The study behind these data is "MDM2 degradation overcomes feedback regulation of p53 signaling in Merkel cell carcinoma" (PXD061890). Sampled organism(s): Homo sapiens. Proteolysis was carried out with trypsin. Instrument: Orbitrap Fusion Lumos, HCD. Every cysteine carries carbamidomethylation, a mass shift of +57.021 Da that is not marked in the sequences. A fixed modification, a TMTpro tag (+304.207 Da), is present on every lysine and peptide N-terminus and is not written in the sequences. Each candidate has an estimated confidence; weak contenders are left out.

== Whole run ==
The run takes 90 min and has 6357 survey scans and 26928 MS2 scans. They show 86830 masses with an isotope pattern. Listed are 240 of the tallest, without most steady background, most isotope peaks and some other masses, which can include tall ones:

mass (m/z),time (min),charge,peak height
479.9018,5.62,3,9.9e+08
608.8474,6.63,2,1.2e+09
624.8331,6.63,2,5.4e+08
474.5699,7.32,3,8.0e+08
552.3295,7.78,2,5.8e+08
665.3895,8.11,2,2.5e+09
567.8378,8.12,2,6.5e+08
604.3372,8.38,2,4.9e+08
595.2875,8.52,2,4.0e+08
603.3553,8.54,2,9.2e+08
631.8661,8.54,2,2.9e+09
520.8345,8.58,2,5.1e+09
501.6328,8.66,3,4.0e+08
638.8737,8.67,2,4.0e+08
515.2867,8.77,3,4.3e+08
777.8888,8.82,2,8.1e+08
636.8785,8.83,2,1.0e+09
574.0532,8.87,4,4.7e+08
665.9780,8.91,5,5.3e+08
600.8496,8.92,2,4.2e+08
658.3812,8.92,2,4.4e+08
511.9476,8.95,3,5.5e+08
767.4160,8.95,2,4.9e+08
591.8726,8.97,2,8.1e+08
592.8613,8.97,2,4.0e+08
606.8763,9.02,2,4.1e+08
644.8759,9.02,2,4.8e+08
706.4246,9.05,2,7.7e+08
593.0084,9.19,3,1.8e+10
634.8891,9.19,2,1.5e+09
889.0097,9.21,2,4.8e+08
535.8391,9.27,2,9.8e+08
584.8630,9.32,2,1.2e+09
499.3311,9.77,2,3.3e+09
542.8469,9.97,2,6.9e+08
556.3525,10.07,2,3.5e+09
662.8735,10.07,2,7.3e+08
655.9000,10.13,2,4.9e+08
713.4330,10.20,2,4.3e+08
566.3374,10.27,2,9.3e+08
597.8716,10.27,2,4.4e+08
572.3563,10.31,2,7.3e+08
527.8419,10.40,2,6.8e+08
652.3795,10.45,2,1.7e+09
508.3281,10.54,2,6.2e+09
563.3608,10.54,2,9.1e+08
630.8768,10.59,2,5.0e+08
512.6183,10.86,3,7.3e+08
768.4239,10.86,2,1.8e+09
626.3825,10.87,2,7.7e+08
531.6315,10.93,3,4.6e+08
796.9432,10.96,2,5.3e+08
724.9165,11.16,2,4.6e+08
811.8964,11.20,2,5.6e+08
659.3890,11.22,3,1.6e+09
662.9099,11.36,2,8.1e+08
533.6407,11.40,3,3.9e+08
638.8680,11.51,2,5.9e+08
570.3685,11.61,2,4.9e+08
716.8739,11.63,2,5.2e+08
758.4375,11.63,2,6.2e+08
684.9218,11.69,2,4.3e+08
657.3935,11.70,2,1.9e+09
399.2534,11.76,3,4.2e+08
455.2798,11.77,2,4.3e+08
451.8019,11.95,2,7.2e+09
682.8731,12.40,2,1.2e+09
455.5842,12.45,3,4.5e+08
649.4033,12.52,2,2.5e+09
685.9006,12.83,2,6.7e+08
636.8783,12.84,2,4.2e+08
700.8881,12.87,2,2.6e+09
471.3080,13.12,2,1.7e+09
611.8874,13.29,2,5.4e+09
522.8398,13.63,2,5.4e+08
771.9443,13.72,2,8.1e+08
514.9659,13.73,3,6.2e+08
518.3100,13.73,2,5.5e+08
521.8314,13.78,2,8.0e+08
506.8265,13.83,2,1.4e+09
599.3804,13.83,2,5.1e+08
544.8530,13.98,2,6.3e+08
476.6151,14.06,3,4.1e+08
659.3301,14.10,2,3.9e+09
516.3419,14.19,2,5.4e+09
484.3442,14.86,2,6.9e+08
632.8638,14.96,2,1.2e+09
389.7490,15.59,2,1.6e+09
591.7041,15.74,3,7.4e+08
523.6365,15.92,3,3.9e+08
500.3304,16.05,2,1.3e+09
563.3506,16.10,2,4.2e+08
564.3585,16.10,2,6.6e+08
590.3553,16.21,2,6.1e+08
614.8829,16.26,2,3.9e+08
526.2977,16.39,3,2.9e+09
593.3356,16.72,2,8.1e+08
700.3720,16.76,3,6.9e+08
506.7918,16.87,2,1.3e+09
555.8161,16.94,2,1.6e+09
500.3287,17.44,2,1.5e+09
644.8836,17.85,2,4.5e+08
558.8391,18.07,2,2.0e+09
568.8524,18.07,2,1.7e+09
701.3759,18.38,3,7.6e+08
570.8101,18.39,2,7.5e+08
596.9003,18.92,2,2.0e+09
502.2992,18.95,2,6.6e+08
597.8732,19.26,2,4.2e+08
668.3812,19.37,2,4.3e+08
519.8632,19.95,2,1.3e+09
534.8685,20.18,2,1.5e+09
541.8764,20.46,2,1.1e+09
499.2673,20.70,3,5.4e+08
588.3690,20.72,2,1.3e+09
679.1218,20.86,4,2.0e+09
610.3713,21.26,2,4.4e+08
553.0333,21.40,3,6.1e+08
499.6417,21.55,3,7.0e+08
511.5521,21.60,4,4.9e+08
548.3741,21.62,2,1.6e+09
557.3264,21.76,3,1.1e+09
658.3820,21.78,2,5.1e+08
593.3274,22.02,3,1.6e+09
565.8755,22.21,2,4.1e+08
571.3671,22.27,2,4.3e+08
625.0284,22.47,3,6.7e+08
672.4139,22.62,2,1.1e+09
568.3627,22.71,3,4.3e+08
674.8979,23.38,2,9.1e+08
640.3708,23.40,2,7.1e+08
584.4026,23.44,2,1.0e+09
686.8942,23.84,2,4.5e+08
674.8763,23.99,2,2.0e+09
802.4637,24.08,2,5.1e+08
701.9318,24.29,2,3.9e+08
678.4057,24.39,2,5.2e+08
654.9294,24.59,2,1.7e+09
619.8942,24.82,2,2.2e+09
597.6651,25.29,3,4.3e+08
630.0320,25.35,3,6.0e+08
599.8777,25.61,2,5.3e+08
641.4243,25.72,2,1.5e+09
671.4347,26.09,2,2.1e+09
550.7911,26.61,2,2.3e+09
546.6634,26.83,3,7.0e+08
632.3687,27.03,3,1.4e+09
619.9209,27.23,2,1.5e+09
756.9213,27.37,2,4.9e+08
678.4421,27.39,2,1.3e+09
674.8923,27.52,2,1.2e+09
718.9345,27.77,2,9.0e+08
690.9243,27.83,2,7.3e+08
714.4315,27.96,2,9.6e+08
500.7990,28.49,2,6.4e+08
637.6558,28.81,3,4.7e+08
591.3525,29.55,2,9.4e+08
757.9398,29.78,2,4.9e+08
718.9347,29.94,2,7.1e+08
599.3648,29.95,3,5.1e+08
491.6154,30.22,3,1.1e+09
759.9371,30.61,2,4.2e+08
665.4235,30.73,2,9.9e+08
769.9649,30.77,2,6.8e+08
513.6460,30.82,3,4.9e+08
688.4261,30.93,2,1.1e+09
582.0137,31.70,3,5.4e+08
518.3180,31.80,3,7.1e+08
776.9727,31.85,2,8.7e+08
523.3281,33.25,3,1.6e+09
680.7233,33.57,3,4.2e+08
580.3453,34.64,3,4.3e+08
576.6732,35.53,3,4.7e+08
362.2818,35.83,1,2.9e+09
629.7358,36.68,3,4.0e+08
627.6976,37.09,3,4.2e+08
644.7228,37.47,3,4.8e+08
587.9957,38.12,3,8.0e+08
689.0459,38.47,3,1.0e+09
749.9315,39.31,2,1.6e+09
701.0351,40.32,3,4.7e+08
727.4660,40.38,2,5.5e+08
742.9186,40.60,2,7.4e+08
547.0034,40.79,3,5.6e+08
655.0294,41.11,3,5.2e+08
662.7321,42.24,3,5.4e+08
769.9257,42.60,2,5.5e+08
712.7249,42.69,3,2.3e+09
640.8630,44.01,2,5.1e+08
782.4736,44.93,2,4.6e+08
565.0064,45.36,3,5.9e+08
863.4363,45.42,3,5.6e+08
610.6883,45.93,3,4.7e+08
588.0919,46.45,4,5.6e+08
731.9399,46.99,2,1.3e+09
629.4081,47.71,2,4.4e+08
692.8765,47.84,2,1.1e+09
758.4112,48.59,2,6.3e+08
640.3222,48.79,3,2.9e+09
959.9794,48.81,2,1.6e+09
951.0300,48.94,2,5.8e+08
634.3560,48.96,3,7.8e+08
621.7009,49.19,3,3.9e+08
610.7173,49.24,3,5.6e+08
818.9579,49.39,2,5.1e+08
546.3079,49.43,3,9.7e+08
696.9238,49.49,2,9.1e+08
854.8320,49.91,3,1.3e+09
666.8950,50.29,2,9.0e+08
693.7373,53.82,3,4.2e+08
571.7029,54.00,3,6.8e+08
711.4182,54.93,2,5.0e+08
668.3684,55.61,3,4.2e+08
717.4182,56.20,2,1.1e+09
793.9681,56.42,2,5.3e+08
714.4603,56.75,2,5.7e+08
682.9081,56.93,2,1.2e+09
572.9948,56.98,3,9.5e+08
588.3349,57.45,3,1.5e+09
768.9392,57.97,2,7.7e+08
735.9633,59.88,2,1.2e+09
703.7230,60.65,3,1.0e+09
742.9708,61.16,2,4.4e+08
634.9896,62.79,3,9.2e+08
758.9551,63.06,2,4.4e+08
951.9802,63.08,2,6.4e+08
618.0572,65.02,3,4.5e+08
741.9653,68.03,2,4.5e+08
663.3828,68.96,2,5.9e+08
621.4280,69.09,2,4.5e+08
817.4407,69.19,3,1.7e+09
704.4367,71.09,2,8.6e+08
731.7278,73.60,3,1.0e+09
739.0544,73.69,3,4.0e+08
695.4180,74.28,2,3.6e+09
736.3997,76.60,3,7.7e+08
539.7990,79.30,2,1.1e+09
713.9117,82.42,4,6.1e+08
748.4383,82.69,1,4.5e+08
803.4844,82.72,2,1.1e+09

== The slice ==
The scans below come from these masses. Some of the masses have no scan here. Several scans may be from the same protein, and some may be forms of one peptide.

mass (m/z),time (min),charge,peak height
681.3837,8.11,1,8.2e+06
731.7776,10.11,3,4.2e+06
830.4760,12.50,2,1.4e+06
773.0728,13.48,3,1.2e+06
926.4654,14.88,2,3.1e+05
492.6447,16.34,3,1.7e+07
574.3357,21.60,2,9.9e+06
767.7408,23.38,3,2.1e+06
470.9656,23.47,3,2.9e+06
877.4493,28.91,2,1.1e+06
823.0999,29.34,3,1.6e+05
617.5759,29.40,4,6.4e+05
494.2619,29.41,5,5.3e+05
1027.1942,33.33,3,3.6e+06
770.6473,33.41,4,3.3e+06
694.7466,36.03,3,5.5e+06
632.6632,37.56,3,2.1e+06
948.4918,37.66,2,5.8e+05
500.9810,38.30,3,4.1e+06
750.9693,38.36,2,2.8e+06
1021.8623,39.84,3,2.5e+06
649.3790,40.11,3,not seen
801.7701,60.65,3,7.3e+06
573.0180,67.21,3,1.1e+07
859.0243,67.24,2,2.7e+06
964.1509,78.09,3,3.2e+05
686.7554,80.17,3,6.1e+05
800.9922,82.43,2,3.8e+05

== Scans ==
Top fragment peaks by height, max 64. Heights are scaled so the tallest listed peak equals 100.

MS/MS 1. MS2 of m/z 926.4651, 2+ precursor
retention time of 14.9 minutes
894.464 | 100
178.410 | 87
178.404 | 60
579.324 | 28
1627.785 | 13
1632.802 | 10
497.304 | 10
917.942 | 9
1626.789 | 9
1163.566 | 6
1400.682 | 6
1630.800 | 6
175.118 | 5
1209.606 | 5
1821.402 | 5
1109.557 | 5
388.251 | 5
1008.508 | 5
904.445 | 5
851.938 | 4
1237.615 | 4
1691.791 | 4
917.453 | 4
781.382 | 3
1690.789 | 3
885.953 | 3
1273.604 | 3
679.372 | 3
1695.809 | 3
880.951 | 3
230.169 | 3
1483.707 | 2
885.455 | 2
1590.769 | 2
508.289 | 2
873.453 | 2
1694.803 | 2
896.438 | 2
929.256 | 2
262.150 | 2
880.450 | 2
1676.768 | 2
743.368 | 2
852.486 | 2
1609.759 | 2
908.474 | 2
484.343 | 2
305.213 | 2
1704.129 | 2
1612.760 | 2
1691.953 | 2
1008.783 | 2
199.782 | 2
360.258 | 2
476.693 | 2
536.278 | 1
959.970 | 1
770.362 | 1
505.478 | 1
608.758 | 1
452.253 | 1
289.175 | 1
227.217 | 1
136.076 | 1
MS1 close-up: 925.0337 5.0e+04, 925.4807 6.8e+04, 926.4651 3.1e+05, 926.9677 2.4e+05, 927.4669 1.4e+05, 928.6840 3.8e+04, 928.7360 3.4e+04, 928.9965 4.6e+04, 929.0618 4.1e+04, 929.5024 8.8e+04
Assigned peaks: 136.076 (imm Y), 175.118 (y1), 305.213 (cleaved tag), 452.253 (b1), 508.289 (y4), 579.324 (y5), 679.372 (b3-CH4SO), 743.368 (b3), 781.382 (y7), 880.450 (y8), 894.464 (p-CH4SO++), 908.474 (b5-CH4SO), 917.453 (p-H2O++), 917.942 (p-NH3++), 1008.508 (y9), 1109.557 (y10), 1209.606 (b8-CH4SO), 1237.615 (y11), 1273.604 (b8), 1400.682 (y12)
Peptide matches:
1) M(ox)YQTQVSDAGLYR (near certain)

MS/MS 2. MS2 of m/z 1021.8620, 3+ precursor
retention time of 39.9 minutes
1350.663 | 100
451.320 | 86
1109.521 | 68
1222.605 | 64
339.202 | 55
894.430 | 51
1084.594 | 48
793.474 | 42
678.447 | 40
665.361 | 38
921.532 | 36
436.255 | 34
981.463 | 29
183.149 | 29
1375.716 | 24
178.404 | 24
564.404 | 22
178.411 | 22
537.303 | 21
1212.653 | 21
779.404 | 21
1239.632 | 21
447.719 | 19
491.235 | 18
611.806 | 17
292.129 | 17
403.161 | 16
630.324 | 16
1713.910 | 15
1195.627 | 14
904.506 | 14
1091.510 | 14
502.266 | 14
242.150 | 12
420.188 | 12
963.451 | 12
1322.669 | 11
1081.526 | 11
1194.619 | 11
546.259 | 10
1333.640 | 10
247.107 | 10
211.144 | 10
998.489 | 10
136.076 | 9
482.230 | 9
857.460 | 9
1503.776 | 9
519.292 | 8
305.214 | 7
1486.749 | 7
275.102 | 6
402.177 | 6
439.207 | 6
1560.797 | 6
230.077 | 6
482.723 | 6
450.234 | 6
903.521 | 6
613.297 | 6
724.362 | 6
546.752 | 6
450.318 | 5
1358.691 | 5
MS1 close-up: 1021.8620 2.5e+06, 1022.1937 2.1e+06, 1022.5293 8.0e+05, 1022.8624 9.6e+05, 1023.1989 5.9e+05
Assigned peaks: 136.076 (imm Y), 183.149 (int(PI-CO)), 211.144 (int(PI)), 230.077 (int(ND)), 242.150 (int(QL)), 292.129 (int(QY)), 305.214 (cleaved tag), 339.202 (int(LQP)), 420.188 (int(QYQ)), 436.255 (b1), 451.320 (y1), 502.266 (int(PIQY)), 519.292 (b2-H2O), 537.303 (b2), 564.404 (y2), 630.324 (int(PIQYQ)), 665.361 (b3), 678.447 (y3), 779.404 (b4), 793.474 (y4), 857.460 (y11++), 894.430 (b5), 903.521 (y5-H2O), 904.506 (y5-NH3), 921.532 (y5), 963.451 (b6-H2O), 981.463 (b6), 1081.526 (a7), 1084.594 (y6), 1091.510 (b7-H2O), 1109.521 (b7), 1195.627 (y7-NH3), 1212.653 (y7), 1222.605 (b8), 1322.669 (a9), 1333.640 (b9-NH3), 1350.663 (b9), 1358.691 (y8-NH3), 1375.716 (y8), 1486.749 (y9-NH3), 1503.776 (y9), 1560.797 (b11), 1713.910 (y11)
Peptide matches:
1) MTQNDSQLQPIQYQYQDNIK (near certain)

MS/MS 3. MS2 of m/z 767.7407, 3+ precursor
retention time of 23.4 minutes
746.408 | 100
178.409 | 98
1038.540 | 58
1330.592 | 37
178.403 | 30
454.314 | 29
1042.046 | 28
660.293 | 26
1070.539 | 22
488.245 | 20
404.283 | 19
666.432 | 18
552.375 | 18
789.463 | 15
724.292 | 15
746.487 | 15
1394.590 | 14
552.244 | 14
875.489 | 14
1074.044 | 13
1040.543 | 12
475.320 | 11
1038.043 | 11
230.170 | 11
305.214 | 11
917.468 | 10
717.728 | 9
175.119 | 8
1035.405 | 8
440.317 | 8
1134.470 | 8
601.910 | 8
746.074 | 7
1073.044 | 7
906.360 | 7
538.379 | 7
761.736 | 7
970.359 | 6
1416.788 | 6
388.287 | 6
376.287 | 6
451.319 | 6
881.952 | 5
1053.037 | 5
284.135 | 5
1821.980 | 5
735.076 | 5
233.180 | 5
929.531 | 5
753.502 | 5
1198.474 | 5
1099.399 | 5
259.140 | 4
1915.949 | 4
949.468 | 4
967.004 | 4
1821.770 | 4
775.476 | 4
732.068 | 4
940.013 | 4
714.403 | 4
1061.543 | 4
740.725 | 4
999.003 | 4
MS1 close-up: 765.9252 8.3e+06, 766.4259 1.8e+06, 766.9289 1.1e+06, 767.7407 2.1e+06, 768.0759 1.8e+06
Assigned peaks: 175.119 (y1), 259.140 (y2-NH3), 305.214 (cleaved tag), 376.287 (a1), 404.283 (b1), 454.314 (b3++), 475.320 (b2), 488.245 (y4-CH4SO), 552.244 (y4), 552.375 (b5++), 601.910 (b6++), 660.293 (y6-CH4SO), 666.432 (b7++), 724.292 (y6), 746.408 (p-CH4SO+++), 761.736 (p-H2O+++), 789.463 (b9++), 875.489 (b11++), 906.360 (y8-CH4SO), 917.468 (y14-CH4SO++), 940.013 (b12++), 949.468 (y14++), 970.359 (y8), 1035.405 (y9-CH4SO), 1099.399 (y9), 1134.470 (y10-CH4SO), 1198.474 (y10), 1330.592 (y12-CH4SO), 1394.590 (y12)
Peptide matches:
1) VAKPVVEMDGDEM(ox)TR (near certain)

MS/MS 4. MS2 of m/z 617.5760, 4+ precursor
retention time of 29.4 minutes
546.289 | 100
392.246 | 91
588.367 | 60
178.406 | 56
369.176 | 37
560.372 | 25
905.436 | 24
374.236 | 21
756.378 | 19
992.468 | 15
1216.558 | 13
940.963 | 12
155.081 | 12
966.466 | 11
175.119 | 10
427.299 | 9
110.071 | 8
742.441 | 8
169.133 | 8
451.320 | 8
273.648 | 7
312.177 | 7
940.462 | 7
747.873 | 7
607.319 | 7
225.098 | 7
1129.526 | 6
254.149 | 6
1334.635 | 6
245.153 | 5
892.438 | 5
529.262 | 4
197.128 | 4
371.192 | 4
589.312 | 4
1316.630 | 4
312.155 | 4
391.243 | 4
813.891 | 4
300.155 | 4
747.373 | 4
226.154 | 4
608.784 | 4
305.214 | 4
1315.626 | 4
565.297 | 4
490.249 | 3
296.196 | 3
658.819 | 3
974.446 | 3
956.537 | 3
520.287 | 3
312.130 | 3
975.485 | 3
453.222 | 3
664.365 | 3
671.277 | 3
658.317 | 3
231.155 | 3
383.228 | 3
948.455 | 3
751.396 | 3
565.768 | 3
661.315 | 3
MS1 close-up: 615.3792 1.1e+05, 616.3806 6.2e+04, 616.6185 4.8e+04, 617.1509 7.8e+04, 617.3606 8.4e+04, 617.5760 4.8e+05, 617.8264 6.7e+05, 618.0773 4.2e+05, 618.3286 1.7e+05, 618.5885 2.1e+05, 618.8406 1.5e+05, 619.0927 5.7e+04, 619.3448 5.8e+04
Assigned peaks: 110.071 (imm H), 155.081 (int(PG)), 169.133 (int(PV-CO)), 175.119 (y1), 197.128 (int(PV)), 225.098 (int(SH)), 254.149 (int(VPG)), 273.648 (y4++), 296.196 (int(PVV)), 305.214 (cleaved tag), 312.130 (int(SHS)), 312.155 (int(VDP)), 312.177 (y2), 369.176 (int(PGVD)), 383.228 (int(PVVS)), 392.246 (b1), 453.222 (y7++), 520.287 (int(PVVSH)), 529.262 (y4-NH3), 546.289 (y4), 560.372 (a3), 565.297 (int(PVPGVD)), 588.367 (b3), 607.319 (int(PVVSHS)), 608.784 (y10++), 658.317 (y11++), 658.819 (y11++ M+1), 661.315 (y5), 742.441 (b5), 747.373 (y13-H2O++), 747.873 (y13-H2O++ M+1), 756.378 (y13++), 813.891 (y14++), 905.436 (y7), 940.462 (y17++), 940.963 (y17++ M+1), 956.537 (b7), 992.468 (y8), 1129.526 (y9), 1216.558 (y10), 1315.626 (y11), 1316.630 (y11 M+1)
Peptide matches:
1) SPVPGVDPVVSHSPFDPHHR (near certain)

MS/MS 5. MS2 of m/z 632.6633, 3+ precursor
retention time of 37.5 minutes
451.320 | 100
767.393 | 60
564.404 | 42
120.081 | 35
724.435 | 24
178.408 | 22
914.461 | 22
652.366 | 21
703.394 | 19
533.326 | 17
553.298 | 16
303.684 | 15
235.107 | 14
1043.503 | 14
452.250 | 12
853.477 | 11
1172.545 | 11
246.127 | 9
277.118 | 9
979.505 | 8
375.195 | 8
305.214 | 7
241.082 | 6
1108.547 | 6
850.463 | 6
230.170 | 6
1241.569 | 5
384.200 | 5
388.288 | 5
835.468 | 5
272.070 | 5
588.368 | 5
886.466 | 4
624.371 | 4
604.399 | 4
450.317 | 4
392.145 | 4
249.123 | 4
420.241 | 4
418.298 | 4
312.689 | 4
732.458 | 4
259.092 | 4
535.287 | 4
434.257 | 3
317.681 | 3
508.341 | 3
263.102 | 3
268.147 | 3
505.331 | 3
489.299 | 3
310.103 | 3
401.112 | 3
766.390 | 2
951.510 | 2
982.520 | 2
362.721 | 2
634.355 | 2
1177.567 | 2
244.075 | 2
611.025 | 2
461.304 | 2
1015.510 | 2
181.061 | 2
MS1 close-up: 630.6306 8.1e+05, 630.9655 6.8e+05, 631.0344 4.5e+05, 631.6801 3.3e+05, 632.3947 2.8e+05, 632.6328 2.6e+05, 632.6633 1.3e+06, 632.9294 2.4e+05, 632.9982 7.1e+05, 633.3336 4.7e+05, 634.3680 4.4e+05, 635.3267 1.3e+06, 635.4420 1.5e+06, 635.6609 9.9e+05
Assigned peaks: 120.081 (imm F), 235.107 (int(DF-CO)), 241.082 (int(EE-H2O)), 249.123 (int(FE-CO)), 259.092 (int(EE)), 263.102 (int(DF)), 277.118 (int(FE)), 305.214 (cleaved tag), 362.721 (y3++), 392.145 (int(DFE)), 451.320 (y1), 452.250 (b1), 489.299 (b2-CH4SO), 535.287 (b2-H2O), 553.298 (b2), 564.404 (y2), 588.368 (b3-CH4SO), 624.371 (a3), 634.355 (b3-H2O), 652.366 (b3), 703.394 (b4-CH4SO), 724.435 (y3), 767.393 (b4), 835.468 (y4-H2O), 850.463 (b5-CH4SO), 853.477 (y4), 886.466 (a5), 914.461 (b5), 979.505 (b6-CH4SO), 982.520 (y5), 1015.510 (a6), 1043.503 (b6), 1108.547 (b7-CH4SO), 1172.545 (b7)
Peptide matches:
1) M(ox)TVDFEECLK (near certain)

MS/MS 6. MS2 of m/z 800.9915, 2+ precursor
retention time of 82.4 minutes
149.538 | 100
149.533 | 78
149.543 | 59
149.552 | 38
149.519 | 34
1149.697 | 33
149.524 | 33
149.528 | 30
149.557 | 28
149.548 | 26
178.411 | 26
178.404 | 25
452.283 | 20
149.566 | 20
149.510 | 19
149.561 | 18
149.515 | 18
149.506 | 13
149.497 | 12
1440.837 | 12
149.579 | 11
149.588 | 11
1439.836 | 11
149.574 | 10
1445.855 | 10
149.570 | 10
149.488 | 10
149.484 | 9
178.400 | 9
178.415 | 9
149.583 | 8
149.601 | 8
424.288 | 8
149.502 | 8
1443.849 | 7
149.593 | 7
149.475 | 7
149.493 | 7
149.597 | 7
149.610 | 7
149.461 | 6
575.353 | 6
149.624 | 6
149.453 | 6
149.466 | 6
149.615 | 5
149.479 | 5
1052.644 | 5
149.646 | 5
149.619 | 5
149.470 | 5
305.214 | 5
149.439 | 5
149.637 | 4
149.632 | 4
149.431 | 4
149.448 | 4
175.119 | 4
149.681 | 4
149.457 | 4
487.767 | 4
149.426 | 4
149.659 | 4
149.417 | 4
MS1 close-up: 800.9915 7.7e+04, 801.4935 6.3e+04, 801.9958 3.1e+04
Assigned peaks: 175.119 (y1), 305.214 (cleaved tag), 424.288 (a1), 452.283 (b1), 575.353 (y10++), 1052.644 (y9), 1149.697 (y10)
Peptide matches:
1) FPPQAELLLLR (very likely)

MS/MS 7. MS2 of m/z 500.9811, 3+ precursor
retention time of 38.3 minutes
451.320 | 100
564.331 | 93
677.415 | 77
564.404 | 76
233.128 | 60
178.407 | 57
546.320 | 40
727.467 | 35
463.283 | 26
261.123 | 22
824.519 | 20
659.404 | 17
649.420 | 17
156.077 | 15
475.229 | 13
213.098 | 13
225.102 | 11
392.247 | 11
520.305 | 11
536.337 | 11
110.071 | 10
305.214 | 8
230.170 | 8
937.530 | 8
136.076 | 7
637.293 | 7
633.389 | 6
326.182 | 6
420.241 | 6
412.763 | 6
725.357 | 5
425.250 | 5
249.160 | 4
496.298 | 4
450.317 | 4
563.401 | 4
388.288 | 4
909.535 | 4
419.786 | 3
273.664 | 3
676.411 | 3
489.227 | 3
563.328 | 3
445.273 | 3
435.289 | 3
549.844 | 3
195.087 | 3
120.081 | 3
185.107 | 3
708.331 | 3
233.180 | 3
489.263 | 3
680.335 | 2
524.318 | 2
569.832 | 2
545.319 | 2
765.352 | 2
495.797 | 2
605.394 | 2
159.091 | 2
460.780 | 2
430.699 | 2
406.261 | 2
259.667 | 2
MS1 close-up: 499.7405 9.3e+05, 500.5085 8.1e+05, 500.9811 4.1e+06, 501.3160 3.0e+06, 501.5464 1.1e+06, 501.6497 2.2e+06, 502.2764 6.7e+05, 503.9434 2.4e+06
Assigned peaks: 136.076 (imm Y), 233.128 (int(PY-CO)), 261.123 (int(PY)), 305.214 (cleaved tag), 392.247 (b1), 412.763 (y4++), 435.289 (a2), 445.273 (b2-H2O), 451.320 (y1), 463.283 (b2), 536.337 (a3), 546.320 (b3-H2O), 564.331 (b3), 564.404 (y2), 649.420 (a4), 659.404 (b4-H2O), 677.415 (b4), 727.467 (y3), 824.519 (y4), 909.535 (a6), 937.530 (b6)
Peptide matches:
1) SATLPYIK (near certain)

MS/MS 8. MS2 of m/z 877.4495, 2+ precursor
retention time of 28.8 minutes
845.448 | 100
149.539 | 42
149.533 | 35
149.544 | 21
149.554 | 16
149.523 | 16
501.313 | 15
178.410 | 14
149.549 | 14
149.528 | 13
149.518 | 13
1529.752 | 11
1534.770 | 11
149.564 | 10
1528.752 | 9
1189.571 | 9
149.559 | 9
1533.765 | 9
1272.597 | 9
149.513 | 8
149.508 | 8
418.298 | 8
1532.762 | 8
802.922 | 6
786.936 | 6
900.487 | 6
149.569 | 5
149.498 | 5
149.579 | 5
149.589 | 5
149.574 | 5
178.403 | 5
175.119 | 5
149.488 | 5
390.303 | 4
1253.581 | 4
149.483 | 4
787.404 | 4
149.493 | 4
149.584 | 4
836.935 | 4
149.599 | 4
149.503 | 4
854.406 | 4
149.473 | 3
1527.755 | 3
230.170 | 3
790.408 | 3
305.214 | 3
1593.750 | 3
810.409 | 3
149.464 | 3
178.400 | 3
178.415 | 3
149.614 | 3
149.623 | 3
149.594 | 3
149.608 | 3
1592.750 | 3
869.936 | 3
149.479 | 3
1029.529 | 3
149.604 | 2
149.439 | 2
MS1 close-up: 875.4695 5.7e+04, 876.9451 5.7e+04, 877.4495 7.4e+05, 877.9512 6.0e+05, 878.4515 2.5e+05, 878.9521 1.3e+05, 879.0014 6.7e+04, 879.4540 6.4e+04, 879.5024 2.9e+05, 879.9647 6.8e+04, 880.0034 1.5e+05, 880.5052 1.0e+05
Assigned peaks: 175.119 (y1), 305.214 (cleaved tag), 390.303 (a1), 418.298 (b1), 501.313 (y4), 787.404 (y7), 790.408 (b4-CH4SO), 845.448 (p-CH4SO++), 854.406 (b4), 900.487 (y8), 1029.529 (y9), 1189.571 (y10), 1253.581 (b8), 1272.597 (y11-CH4SO)
Peptide matches:
1) LM(ox)CELGNDVINR (very likely)

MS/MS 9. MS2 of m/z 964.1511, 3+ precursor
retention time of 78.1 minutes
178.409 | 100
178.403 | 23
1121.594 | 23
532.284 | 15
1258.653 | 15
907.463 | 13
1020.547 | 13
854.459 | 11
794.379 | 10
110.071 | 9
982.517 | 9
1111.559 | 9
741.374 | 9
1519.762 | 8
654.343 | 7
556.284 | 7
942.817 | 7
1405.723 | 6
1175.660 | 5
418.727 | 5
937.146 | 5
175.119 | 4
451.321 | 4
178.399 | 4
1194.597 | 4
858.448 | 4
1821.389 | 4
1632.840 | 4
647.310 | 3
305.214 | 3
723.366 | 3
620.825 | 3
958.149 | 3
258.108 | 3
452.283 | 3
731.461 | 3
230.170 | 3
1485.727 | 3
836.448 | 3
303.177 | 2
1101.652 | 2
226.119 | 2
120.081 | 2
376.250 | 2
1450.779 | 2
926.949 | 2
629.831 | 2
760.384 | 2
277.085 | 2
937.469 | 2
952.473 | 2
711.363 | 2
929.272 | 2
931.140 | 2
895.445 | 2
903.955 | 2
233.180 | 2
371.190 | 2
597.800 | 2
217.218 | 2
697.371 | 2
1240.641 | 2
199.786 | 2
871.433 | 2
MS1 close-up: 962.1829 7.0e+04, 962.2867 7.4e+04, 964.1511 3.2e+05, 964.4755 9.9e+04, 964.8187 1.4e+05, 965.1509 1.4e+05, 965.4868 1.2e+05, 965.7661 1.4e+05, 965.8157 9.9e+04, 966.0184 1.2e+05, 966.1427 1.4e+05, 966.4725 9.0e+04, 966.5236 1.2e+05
Assigned peaks: 110.071 (imm H), 120.081 (imm F), 175.119 (y1), 258.108 (int(QE)), 277.085 (int(EM(ox))), 303.177 (y2), 305.214 (cleaved tag), 371.190 (int(LQE)), 452.283 (b1), 532.284 (y4), 620.825 (y10-H2O++), 629.831 (y10++), 647.310 (y5), 654.343 (b3), 723.366 (b4-H2O), 741.374 (b4), 760.384 (y12++), 794.379 (y6), 836.448 (b5-H2O), 854.459 (b5), 907.463 (y7), 926.949 (b13-H2O++), 942.817 (p-CH4SO+++), 958.149 (p-H2O+++), 982.517 (b6), 1020.547 (y8), 1111.559 (b7), 1121.594 (y9), 1194.597 (b8-CH4SO), 1240.641 (y10-H2O), 1258.653 (y10), 1405.723 (y11), 1485.727 (b10), 1519.762 (y12), 1632.840 (y13)
Peptide matches:
1) FSDSLQEM(ox)INFHTILFDQTQR (near certain)

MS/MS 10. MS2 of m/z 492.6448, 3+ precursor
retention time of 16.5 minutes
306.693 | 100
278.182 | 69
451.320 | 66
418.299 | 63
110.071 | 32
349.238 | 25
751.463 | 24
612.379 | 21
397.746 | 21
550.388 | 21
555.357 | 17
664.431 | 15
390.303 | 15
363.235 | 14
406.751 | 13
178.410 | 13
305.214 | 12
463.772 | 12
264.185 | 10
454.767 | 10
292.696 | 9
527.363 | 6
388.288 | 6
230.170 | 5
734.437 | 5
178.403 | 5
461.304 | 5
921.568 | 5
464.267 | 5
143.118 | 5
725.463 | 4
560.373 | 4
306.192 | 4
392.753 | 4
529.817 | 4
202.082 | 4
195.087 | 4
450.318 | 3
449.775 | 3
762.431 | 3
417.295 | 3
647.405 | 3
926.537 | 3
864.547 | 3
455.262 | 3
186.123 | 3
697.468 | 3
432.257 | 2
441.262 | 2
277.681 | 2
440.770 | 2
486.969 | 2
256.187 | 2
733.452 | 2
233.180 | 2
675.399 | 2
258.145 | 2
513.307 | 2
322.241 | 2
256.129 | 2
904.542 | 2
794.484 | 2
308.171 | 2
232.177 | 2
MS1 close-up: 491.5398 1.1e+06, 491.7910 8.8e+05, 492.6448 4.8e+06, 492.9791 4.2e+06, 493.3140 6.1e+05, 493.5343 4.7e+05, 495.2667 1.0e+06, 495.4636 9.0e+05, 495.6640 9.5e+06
Assigned peaks: 110.071 (imm H), 195.087 (int(HG)), 202.082 (int(SN)), 258.145 (int(GLS)), 278.182 (b2++), 305.214 (cleaved tag), 306.693 (b3++), 308.171 (int(HGL)), 363.235 (b4++), 390.303 (a1), 397.746 (b5-H2O++), 406.751 (b5++), 418.299 (b1), 451.320 (y1), 454.767 (b6-H2O++), 455.262 (b6-NH3++), 463.772 (b6++), 486.969 (p-NH3+++), 513.307 (b7++), 527.363 (a2), 529.817 (y7++), 550.388 (y2), 555.357 (b2), 612.379 (b3), 647.405 (y3-NH3), 664.431 (y3), 697.468 (a4), 725.463 (b4), 733.452 (y4-H2O), 734.437 (y4-NH3), 751.463 (y4), 794.484 (b5-H2O), 864.547 (y5), 904.542 (y6-NH3), 921.568 (y6), 926.537 (b6)
Peptide matches:
1) IHGLSNVK (near certain)

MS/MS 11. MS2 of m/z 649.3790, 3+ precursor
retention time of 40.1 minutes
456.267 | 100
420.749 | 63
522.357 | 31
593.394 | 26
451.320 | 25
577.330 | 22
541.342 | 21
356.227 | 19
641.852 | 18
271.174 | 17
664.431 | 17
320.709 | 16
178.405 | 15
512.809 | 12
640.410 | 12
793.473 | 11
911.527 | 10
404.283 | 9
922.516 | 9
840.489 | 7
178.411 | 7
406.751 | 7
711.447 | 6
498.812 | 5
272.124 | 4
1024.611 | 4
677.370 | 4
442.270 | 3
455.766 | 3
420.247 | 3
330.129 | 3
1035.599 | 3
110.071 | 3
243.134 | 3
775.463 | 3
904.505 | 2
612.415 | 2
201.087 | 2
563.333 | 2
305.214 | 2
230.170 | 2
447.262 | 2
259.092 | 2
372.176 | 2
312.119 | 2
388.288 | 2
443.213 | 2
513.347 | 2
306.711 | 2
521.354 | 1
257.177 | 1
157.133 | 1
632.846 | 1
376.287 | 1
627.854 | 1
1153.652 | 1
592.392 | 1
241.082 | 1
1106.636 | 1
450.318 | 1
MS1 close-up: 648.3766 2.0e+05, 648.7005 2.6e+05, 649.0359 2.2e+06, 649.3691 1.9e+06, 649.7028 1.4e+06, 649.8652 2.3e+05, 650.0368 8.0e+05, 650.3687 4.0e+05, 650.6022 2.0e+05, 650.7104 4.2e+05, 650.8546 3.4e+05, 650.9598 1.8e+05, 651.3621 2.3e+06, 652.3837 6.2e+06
Assigned peaks: 110.071 (imm H), 201.087 (int(AE)), 241.082 (int(EE-H2O)), 243.134 (int(LE)), 259.092 (int(EE)), 271.174 (b2++), 272.124 (int(AEA)), 305.214 (cleaved tag), 312.119 (int(EEA-H2O)), 320.709 (b3++), 330.129 (int(EEA)), 356.227 (b4++), 372.176 (int(LEE)), 376.287 (a1), 404.283 (b1), 420.749 (b5++), 443.213 (int(EALE)), 447.262 (b6-H2O++), 451.320 (y1), 456.267 (b6++), 512.809 (b7++), 513.347 (a2), 522.357 (y2), 541.342 (b2), 577.330 (b8++), 593.394 (y3), 612.415 (a3), 632.846 (b9-H2O++), 640.410 (b3), 641.852 (b9++), 664.431 (y4), 677.370 (b10++), 711.447 (b4), 775.463 (y5-H2O), 793.473 (y5), 840.489 (b5), 904.505 (y6-H2O), 911.527 (b6), 922.516 (y6), 1024.611 (b7), 1035.599 (y7), 1106.636 (y8), 1153.652 (b8)
Peptide matches:
1) VHVAEALEEAAAK (near certain)

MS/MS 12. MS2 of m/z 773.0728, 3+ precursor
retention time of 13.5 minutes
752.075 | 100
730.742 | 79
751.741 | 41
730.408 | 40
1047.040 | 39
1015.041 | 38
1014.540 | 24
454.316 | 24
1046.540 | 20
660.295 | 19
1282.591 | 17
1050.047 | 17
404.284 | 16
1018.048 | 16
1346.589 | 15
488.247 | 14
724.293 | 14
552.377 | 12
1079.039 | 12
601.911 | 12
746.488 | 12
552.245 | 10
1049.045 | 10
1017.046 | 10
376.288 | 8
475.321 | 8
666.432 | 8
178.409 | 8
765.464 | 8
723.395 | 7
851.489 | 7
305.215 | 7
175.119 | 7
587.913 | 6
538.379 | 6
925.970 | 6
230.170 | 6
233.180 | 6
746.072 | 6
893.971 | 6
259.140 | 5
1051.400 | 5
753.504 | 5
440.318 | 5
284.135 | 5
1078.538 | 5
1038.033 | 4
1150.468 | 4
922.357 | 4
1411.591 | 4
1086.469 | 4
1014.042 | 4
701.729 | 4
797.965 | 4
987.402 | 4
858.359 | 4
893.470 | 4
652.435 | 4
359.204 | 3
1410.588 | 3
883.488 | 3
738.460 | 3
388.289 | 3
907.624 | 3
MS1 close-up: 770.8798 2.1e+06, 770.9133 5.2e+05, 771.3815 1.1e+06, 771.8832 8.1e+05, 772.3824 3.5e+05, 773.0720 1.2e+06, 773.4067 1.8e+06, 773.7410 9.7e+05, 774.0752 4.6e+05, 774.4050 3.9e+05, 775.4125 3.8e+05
Relative to scan 3, this peptide measures about 16.00 Da heavier. Recurring here: scan 3's b2, b3++, b5++, b6++, b7++, y1, y4 and y6. Moved by the same mass, divided by the ion's charge: that scan's b11++ to 883.488, y12 to 1410.588.
Assigned peaks: 175.119 (y1), 259.140 (y2-NH3), 305.215 (cleaved tag), 359.204 (y3-CH4SO), 376.288 (a1), 404.284 (b1), 454.316 (b3++), 475.321 (b2), 488.247 (y4-CH4SO), 552.245 (y4), 552.377 (b5++), 601.911 (b6++), 660.295 (y6-CH4SO), 666.432 (b7++), 724.293 (y6), 751.741 (p-CH4SO+++), 752.075 (p-CH4SO+++ M+1), 883.488 (b11++), 907.624 (b3), 922.357 (y8-CH4SO), 1051.400 (y9-CH4SO), 1150.468 (y10-CH4SO), 1346.589 (y12-CH4SO), 1410.588 (y12), 1411.591 (y12 M+1)
Peptide matches:
1) VAKPVVEM(ox)DGDEM(ox)TR (near certain)

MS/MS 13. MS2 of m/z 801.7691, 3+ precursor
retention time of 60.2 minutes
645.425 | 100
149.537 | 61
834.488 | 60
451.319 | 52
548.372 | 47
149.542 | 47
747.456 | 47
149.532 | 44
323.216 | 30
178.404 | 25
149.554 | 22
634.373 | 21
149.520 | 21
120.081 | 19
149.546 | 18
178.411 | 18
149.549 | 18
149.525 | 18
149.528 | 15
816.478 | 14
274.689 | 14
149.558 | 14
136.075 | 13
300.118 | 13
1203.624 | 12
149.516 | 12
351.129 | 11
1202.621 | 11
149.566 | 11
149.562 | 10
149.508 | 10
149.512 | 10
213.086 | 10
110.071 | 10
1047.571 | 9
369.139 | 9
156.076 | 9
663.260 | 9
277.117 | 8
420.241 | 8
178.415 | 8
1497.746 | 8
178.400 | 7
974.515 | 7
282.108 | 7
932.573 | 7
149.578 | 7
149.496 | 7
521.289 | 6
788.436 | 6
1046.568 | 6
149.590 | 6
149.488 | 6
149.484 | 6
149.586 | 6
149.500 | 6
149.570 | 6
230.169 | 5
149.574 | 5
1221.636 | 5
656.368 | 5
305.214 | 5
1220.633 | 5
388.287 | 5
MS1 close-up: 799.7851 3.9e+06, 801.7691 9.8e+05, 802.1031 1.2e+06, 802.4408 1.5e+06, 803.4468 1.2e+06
Assigned peaks: 120.081 (imm F), 136.075 (imm Y), 213.086 (int(PD)), 274.689 (y2++), 277.117 (int(FE)), 282.108 (int(SPD-H2O)), 300.118 (int(SPD)), 305.214 (cleaved tag), 323.216 (y3++), 420.241 (b1), 451.319 (y1), 521.289 (b2), 548.372 (y2), 634.373 (b3), 645.425 (y3), 663.260 (int(PDSSFE)), 747.456 (b4), 816.478 (b5-H2O), 834.488 (b5), 1046.568 (b7), 1202.621 (b9-H2O), 1203.624 (b9-H2O M+1), 1220.633 (b9), 1221.636 (b9 M+1)
Peptide matches:
1) DTLLSPDSSFEYVPPK (near certain)

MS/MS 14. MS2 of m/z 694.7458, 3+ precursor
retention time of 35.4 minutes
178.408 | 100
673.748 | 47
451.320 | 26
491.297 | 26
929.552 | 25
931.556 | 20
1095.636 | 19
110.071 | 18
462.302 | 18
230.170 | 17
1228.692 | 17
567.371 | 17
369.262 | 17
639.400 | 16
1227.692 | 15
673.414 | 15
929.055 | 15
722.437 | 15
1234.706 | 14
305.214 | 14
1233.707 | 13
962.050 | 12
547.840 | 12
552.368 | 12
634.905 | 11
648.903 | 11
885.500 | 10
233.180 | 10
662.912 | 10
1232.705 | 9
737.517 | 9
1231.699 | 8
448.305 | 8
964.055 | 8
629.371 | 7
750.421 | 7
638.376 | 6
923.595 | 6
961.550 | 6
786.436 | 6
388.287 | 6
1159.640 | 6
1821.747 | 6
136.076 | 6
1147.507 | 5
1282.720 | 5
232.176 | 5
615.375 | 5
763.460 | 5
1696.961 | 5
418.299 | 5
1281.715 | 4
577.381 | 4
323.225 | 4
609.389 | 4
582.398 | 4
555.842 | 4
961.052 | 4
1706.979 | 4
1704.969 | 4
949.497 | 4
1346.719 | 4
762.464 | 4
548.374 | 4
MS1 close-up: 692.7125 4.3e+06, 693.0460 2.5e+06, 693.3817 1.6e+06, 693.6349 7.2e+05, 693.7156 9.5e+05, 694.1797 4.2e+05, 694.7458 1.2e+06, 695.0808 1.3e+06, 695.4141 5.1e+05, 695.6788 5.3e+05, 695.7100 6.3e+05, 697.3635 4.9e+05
Assigned peaks: 136.076 (imm Y), 305.214 (cleaved tag), 369.262 (b1++), 451.320 (y1), 462.302 (b2++), 552.368 (y2), 567.371 (b4++), 639.400 (y3), 648.903 (b5++), 673.414 (p-CH4SO+++), 722.437 (y4-CH4SO), 737.517 (b1), 786.436 (y4), 885.500 (y5-CH4SO), 923.595 (b2), 949.497 (y5), 1095.636 (y7-CH4SO), 1159.640 (y7), 1281.715 (y8-CH4SO), 1282.720 (y8-CH4SO M+1)
Peptide matches:
1) KWPLYM(ox)STK (near certain)

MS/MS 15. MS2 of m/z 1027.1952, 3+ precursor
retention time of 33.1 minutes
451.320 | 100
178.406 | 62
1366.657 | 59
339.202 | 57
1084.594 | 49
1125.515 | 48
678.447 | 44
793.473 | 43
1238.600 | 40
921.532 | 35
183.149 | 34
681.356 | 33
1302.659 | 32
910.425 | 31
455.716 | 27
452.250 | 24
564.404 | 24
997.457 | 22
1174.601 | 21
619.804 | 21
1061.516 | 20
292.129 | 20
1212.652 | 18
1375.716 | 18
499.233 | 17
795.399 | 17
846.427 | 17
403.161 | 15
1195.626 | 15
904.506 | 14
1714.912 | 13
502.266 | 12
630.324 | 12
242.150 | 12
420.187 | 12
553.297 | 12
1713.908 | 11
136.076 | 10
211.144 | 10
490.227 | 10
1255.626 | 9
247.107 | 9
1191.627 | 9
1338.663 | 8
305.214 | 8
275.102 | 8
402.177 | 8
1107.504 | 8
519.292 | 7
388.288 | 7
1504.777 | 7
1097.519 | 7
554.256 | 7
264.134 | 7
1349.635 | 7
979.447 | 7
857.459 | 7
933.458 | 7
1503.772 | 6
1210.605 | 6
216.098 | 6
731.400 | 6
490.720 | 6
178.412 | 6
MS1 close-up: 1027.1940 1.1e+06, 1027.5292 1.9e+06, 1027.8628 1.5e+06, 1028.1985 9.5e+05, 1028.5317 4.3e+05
Compared with scan 2, the neutral mass is about 16.00 Da heavier. Shared peaks include scan 2's y4, y5, y6, y7, y8, y9, y11 and y11++. Shifted by that mass: scan 2's b1 to 452.250, b2 to 553.297, b3 to 681.356, b4 to 795.399, b5 to 910.425.
Assigned peaks: 136.076 (imm Y), 183.149 (int(PI-CO)), 211.144 (int(PI)), 216.098 (int(SQ)), 242.150 (int(QL)), 264.134 (int(QY-CO)), 292.129 (int(QY)), 305.214 (cleaved tag), 339.202 (int(LQP)), 420.187 (int(QYQ)), 451.320 (y1), 452.250 (b1), 502.266 (int(PIQY)), 553.297 (b2), 564.404 (y2), 630.324 (int(PIQYQ)), 678.447 (y3), 681.356 (b3), 731.400 (b4-CH4SO), 793.473 (y4), 795.399 (b4), 846.427 (b5-CH4SO), 857.459 (y11++), 904.506 (y5-NH3), 910.425 (b5), 921.532 (y5), 933.458 (b6-CH4SO), 979.447 (b6-H2O), 997.457 (b6), 1061.516 (b7-CH4SO), 1084.594 (y6), 1097.519 (a7), 1107.504 (b7-H2O), 1125.515 (b7), 1174.601 (b8-CH4SO), 1195.626 (y7-NH3), 1210.605 (a8), 1212.652 (y7), 1238.600 (b8), 1255.626 (y18-NH3++), 1302.659 (b9-CH4SO), 1338.663 (a9), 1349.635 (b9-NH3), 1366.657 (b9), 1375.716 (y8), 1503.772 (y9), 1504.777 (y9 M+1), 1713.908 (y11), 1714.912 (y11 M+1)
Peptide matches:
1) M(ox)TQNDSQLQPIQYQYQDNIK (near certain)

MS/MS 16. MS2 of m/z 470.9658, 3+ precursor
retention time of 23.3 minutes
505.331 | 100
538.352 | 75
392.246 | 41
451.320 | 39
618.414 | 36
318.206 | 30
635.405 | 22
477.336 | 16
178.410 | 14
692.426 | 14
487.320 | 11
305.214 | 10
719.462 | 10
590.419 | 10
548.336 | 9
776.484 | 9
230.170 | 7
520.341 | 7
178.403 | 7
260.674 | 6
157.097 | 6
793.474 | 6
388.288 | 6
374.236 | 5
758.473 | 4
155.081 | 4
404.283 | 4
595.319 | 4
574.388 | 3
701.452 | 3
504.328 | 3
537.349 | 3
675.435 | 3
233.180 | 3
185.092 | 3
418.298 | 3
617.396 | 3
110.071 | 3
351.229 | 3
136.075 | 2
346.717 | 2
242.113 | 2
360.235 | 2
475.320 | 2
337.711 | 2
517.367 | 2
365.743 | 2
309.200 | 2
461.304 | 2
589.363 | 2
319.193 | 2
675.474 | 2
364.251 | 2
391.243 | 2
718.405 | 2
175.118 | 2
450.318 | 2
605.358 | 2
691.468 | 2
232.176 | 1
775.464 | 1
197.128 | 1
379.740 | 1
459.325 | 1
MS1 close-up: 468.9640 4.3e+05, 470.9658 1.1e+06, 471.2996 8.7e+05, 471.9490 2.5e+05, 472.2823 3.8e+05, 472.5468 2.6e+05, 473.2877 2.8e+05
Assigned peaks: 155.081 (int(GP)), 157.097 (int(PS-CO)), 185.092 (int(PS)), 242.113 (int(GPS)), 260.674 (y2-H2O++), 305.214 (cleaved tag), 309.200 (y3-H2O++), 318.206 (y3++), 337.711 (y4-H2O++), 346.717 (y4++), 364.251 (a1), 392.246 (b1), 451.320 (y1), 477.336 (a2), 487.320 (b2-H2O), 505.331 (b2), 520.341 (y2-H2O), 538.352 (y2), 590.419 (a3), 617.396 (y3-H2O), 618.414 (b3), 635.405 (y3), 691.468 (a4), 692.426 (y4), 701.452 (b4-H2O), 719.462 (b4), 758.473 (b5-H2O), 775.464 (y5-H2O), 776.484 (b5), 793.474 (y5)
Peptide matches:
1) SLITGPSK (near certain)

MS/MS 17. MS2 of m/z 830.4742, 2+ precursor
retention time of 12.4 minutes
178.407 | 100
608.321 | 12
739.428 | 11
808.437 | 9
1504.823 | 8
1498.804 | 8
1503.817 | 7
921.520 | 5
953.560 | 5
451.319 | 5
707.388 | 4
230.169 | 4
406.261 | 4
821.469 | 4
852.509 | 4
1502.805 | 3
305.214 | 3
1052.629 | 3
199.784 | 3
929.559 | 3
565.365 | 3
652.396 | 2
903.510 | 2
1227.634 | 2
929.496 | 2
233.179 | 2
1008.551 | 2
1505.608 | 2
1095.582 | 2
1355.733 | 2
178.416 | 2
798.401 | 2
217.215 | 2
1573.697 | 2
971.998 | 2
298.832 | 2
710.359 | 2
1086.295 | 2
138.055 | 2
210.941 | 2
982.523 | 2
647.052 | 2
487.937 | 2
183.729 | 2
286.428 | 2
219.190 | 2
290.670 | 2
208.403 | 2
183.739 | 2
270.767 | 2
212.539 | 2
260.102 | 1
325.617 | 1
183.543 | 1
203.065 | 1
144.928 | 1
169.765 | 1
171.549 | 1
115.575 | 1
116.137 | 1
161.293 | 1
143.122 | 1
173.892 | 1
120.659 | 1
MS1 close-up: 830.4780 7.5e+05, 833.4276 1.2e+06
Assigned peaks: 305.214 (cleaved tag), 406.261 (b1), 451.319 (y1), 565.365 (y2), 608.321 (b3), 652.396 (y3), 707.388 (b4), 739.428 (y4), 808.437 (b5), 821.469 (p-H2O++), 852.509 (y5), 903.510 (b6-H2O), 921.520 (b6), 953.560 (y6), 1008.551 (b7), 1052.629 (y7), 1095.582 (b8)
Peptide matches:
1) TSDVTISSNK (near certain)

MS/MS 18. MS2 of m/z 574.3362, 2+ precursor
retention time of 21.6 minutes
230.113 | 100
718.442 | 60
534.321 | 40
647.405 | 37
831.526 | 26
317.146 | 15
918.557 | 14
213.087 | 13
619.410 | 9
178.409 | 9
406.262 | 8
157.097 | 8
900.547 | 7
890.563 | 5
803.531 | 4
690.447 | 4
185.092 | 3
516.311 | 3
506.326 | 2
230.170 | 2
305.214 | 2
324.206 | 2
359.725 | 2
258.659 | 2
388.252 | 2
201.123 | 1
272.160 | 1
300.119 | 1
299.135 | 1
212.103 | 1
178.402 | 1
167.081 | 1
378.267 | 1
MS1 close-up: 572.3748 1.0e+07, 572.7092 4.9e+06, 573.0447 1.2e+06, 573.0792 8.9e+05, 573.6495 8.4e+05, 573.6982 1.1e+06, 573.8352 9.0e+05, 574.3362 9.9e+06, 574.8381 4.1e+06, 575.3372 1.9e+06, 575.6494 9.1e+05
Assigned peaks: 157.097 (int(SP-CO)), 167.081 (int(SP-H2O)), 185.092 (int(SP)), 201.123 (int(LS)), 212.103 (y2-H2O), 213.087 (y2-NH3), 230.113 (y2), 272.160 (int(ALS)), 299.135 (y3-H2O), 300.119 (y3-NH3), 305.214 (cleaved tag), 317.146 (y3), 378.267 (a1), 406.262 (b1), 506.326 (a2), 516.311 (b2-H2O), 534.321 (b2), 619.410 (a3), 647.405 (b3), 690.447 (a4), 718.442 (b4), 803.531 (a5), 831.526 (b5), 890.563 (a6), 900.547 (b6-H2O), 918.557 (b6)
Peptide matches:
1) TQIALSPN (near certain)

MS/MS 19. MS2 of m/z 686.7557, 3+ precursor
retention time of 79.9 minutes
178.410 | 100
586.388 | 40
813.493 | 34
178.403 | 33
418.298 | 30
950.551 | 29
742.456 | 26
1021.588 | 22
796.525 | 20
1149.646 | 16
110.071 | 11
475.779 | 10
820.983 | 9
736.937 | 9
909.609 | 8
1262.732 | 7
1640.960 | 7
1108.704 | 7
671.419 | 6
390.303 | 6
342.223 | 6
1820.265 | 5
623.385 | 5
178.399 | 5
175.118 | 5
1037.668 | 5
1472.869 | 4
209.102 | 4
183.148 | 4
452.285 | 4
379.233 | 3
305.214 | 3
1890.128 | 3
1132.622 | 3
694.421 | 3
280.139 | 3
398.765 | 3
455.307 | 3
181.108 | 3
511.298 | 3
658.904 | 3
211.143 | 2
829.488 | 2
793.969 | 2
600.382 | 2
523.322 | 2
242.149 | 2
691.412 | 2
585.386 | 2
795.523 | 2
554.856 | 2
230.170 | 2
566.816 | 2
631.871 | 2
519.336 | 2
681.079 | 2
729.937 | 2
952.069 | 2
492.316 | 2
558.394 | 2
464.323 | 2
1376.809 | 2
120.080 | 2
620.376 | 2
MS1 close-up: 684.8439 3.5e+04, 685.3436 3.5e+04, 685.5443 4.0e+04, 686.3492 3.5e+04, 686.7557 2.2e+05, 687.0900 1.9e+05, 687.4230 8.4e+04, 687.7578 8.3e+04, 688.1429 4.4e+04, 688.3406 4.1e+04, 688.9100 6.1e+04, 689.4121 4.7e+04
Assigned peaks: 110.071 (imm H), 175.118 (y1), 181.108 (int(AH-CO)), 183.148 (int(PL-CO)), 209.102 (int(AH)), 211.143 (int(PL)), 242.149 (int(LQ)), 280.139 (int(AHA)), 305.214 (cleaved tag), 379.233 (int(PAPL)), 390.303 (a1), 418.298 (b1), 452.285 (int(PLLQ)), 475.779 (y9++), 492.316 (int(PAPLL)), 511.298 (y10++), 523.322 (int(PLLQA)), 558.394 (a3), 566.816 (y11-NH3++), 586.388 (b3), 600.382 (y5), 620.376 (int(PAPLLQ)), 623.385 (b9++), 631.871 (y12++), 658.904 (b10++), 671.419 (y6), 681.079 (p-NH3+++), 694.421 (b11++), 729.937 (b12++), 736.937 (y14++), 742.456 (y7), 793.969 (b13++), 796.525 (b5), 813.493 (y8), 820.983 (y16++), 829.488 (b14++), 909.609 (b6), 950.551 (y9), 1021.588 (y10), 1037.668 (b7), 1108.704 (b8), 1132.622 (y11-NH3), 1149.646 (y11), 1262.732 (y12), 1472.869 (y14), 1640.960 (y16)
Peptide matches:
1) IPAPLLQAHAAAQALLR (near certain)

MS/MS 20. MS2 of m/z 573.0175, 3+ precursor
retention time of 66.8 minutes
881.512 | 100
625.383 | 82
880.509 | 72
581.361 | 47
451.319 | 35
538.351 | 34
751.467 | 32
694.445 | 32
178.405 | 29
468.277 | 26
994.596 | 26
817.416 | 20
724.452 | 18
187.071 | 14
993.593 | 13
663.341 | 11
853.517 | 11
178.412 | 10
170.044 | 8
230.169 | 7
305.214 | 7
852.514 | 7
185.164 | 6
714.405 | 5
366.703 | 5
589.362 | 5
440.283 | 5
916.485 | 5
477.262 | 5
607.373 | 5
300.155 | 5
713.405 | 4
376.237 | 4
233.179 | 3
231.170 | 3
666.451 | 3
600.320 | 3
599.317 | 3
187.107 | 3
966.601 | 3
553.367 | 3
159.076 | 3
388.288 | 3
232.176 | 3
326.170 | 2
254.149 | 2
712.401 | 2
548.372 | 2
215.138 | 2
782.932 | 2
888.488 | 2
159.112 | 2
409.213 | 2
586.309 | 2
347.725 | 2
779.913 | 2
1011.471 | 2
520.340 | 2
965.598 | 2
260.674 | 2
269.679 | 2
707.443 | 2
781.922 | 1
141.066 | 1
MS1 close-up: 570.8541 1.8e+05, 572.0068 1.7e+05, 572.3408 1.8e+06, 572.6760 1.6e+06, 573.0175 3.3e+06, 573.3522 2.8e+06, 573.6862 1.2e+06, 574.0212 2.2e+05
Assigned peaks: 159.076 (int(GE-CO)), 159.112 (int(VS-CO)), 187.071 (int(GE)), 187.107 (int(VS)), 260.674 (y2-H2O++), 269.679 (y2++), 300.155 (int(IGE)), 305.214 (cleaved tag), 440.283 (a1), 451.319 (y1), 468.277 (b1), 520.340 (y2-H2O), 538.351 (y2), 553.367 (a2), 581.361 (b2), 607.373 (y3-H2O), 625.383 (y3), 666.451 (a3), 694.445 (b3), 724.452 (y4), 751.467 (b4), 852.514 (a5), 880.509 (b5), 965.598 (a6), 993.593 (b6)
Peptide matches:
1) YLIGELVSSK (near certain)

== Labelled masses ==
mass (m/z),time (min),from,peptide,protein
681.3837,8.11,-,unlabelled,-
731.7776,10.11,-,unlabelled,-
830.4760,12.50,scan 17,TSDVTISSNK,NCOR1
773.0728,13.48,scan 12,VAKPVVEM(ox)DGDEM(ox)TR,IDH2
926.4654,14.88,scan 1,M(ox)YQTQVSDAGLYR,PTGFRN
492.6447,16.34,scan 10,IHGLSNVK,IDH2
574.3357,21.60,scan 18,TQIALSPN,ARPC1A
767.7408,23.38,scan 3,VAKPVVEMDGDEM(ox)TR,IDH2
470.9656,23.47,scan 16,SLITGPSK,NCOR1
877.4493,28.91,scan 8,LM(ox)CELGNDVINR,ACAP2
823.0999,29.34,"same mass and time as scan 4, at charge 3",SPVPGVDPVVSHSPFDPHHR,NCOR1
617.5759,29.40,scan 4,SPVPGVDPVVSHSPFDPHHR,NCOR1
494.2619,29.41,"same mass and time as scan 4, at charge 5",SPVPGVDPVVSHSPFDPHHR,NCOR1
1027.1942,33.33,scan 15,M(ox)TQNDSQLQPIQYQYQDNIK,KIF4A
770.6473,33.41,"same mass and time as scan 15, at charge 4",M(ox)TQNDSQLQPIQYQYQDNIK,KIF4A
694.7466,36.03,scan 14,KWPLYM(ox)STK,IDH2
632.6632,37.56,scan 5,M(ox)TVDFEECLK,ACAP2
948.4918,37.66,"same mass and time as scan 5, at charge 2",M(ox)TVDFEECLK,ACAP2
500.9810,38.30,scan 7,SATLPYIK,NCOR1
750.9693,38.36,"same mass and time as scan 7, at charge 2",SATLPYIK,NCOR1
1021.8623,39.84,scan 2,MTQNDSQLQPIQYQYQDNIK,KIF4A
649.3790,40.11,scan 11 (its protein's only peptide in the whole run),VHVAEALEEAAAK,REPIN1 (rests on one peptide)
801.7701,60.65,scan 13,DTLLSPDSSFEYVPPK,KIF4A
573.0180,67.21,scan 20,YLIGELVSSK,KIF4A (or a close relative)
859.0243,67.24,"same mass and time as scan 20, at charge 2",YLIGELVSSK,KIF4A (or a close relative)
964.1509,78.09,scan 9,FSDSLQEM(ox)INFHTILFDQTQR,ACAP2
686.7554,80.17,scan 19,IPAPLLQAHAAAQALLR,TMEM102
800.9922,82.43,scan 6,FPPQAELLLLR,TMEM102

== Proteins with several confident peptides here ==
- Scans 2, 13, 15 and 20: 3 peptides of Chromosome-associated kinesin KIF4A (KIF4A, O95239). These scans cover residues 543-562, 869-878 and 1009-1024 of its 1232 residues. 1 of the peptides could also come from a close relative.
- Scans 3, 10, 12 and 14: 3 peptides of Isocitrate dehydrogenase [NADP], mitochondrial (IDH2, P48735). These scans cover residues 46-60, 243-251 and 419-426 of its 452 residues.
- Scans 4, 7, 16 and 17: 4 peptides of Nuclear receptor corepressor 1 (NCOR1, O75376). These scans cover residues 1099-1106, 1405-1412, 1502-1511 and 1533-1552 of its 2440 residues.
- Scans 5, 8 and 9: 3 peptides of Arf-GAP with coiled-coil, ANK repeat and PH domain-containing protein 2 (ACAP2, Q15057). These scans cover residues 3-12, 83-103 and 466-477 of its 778 residues.
- Scans 6 and 19: 2 peptides of Transmembrane protein 102 (TMEM102, Q8N9M5). These scans cover residues 81-91 and 378-394 of its 508 residues.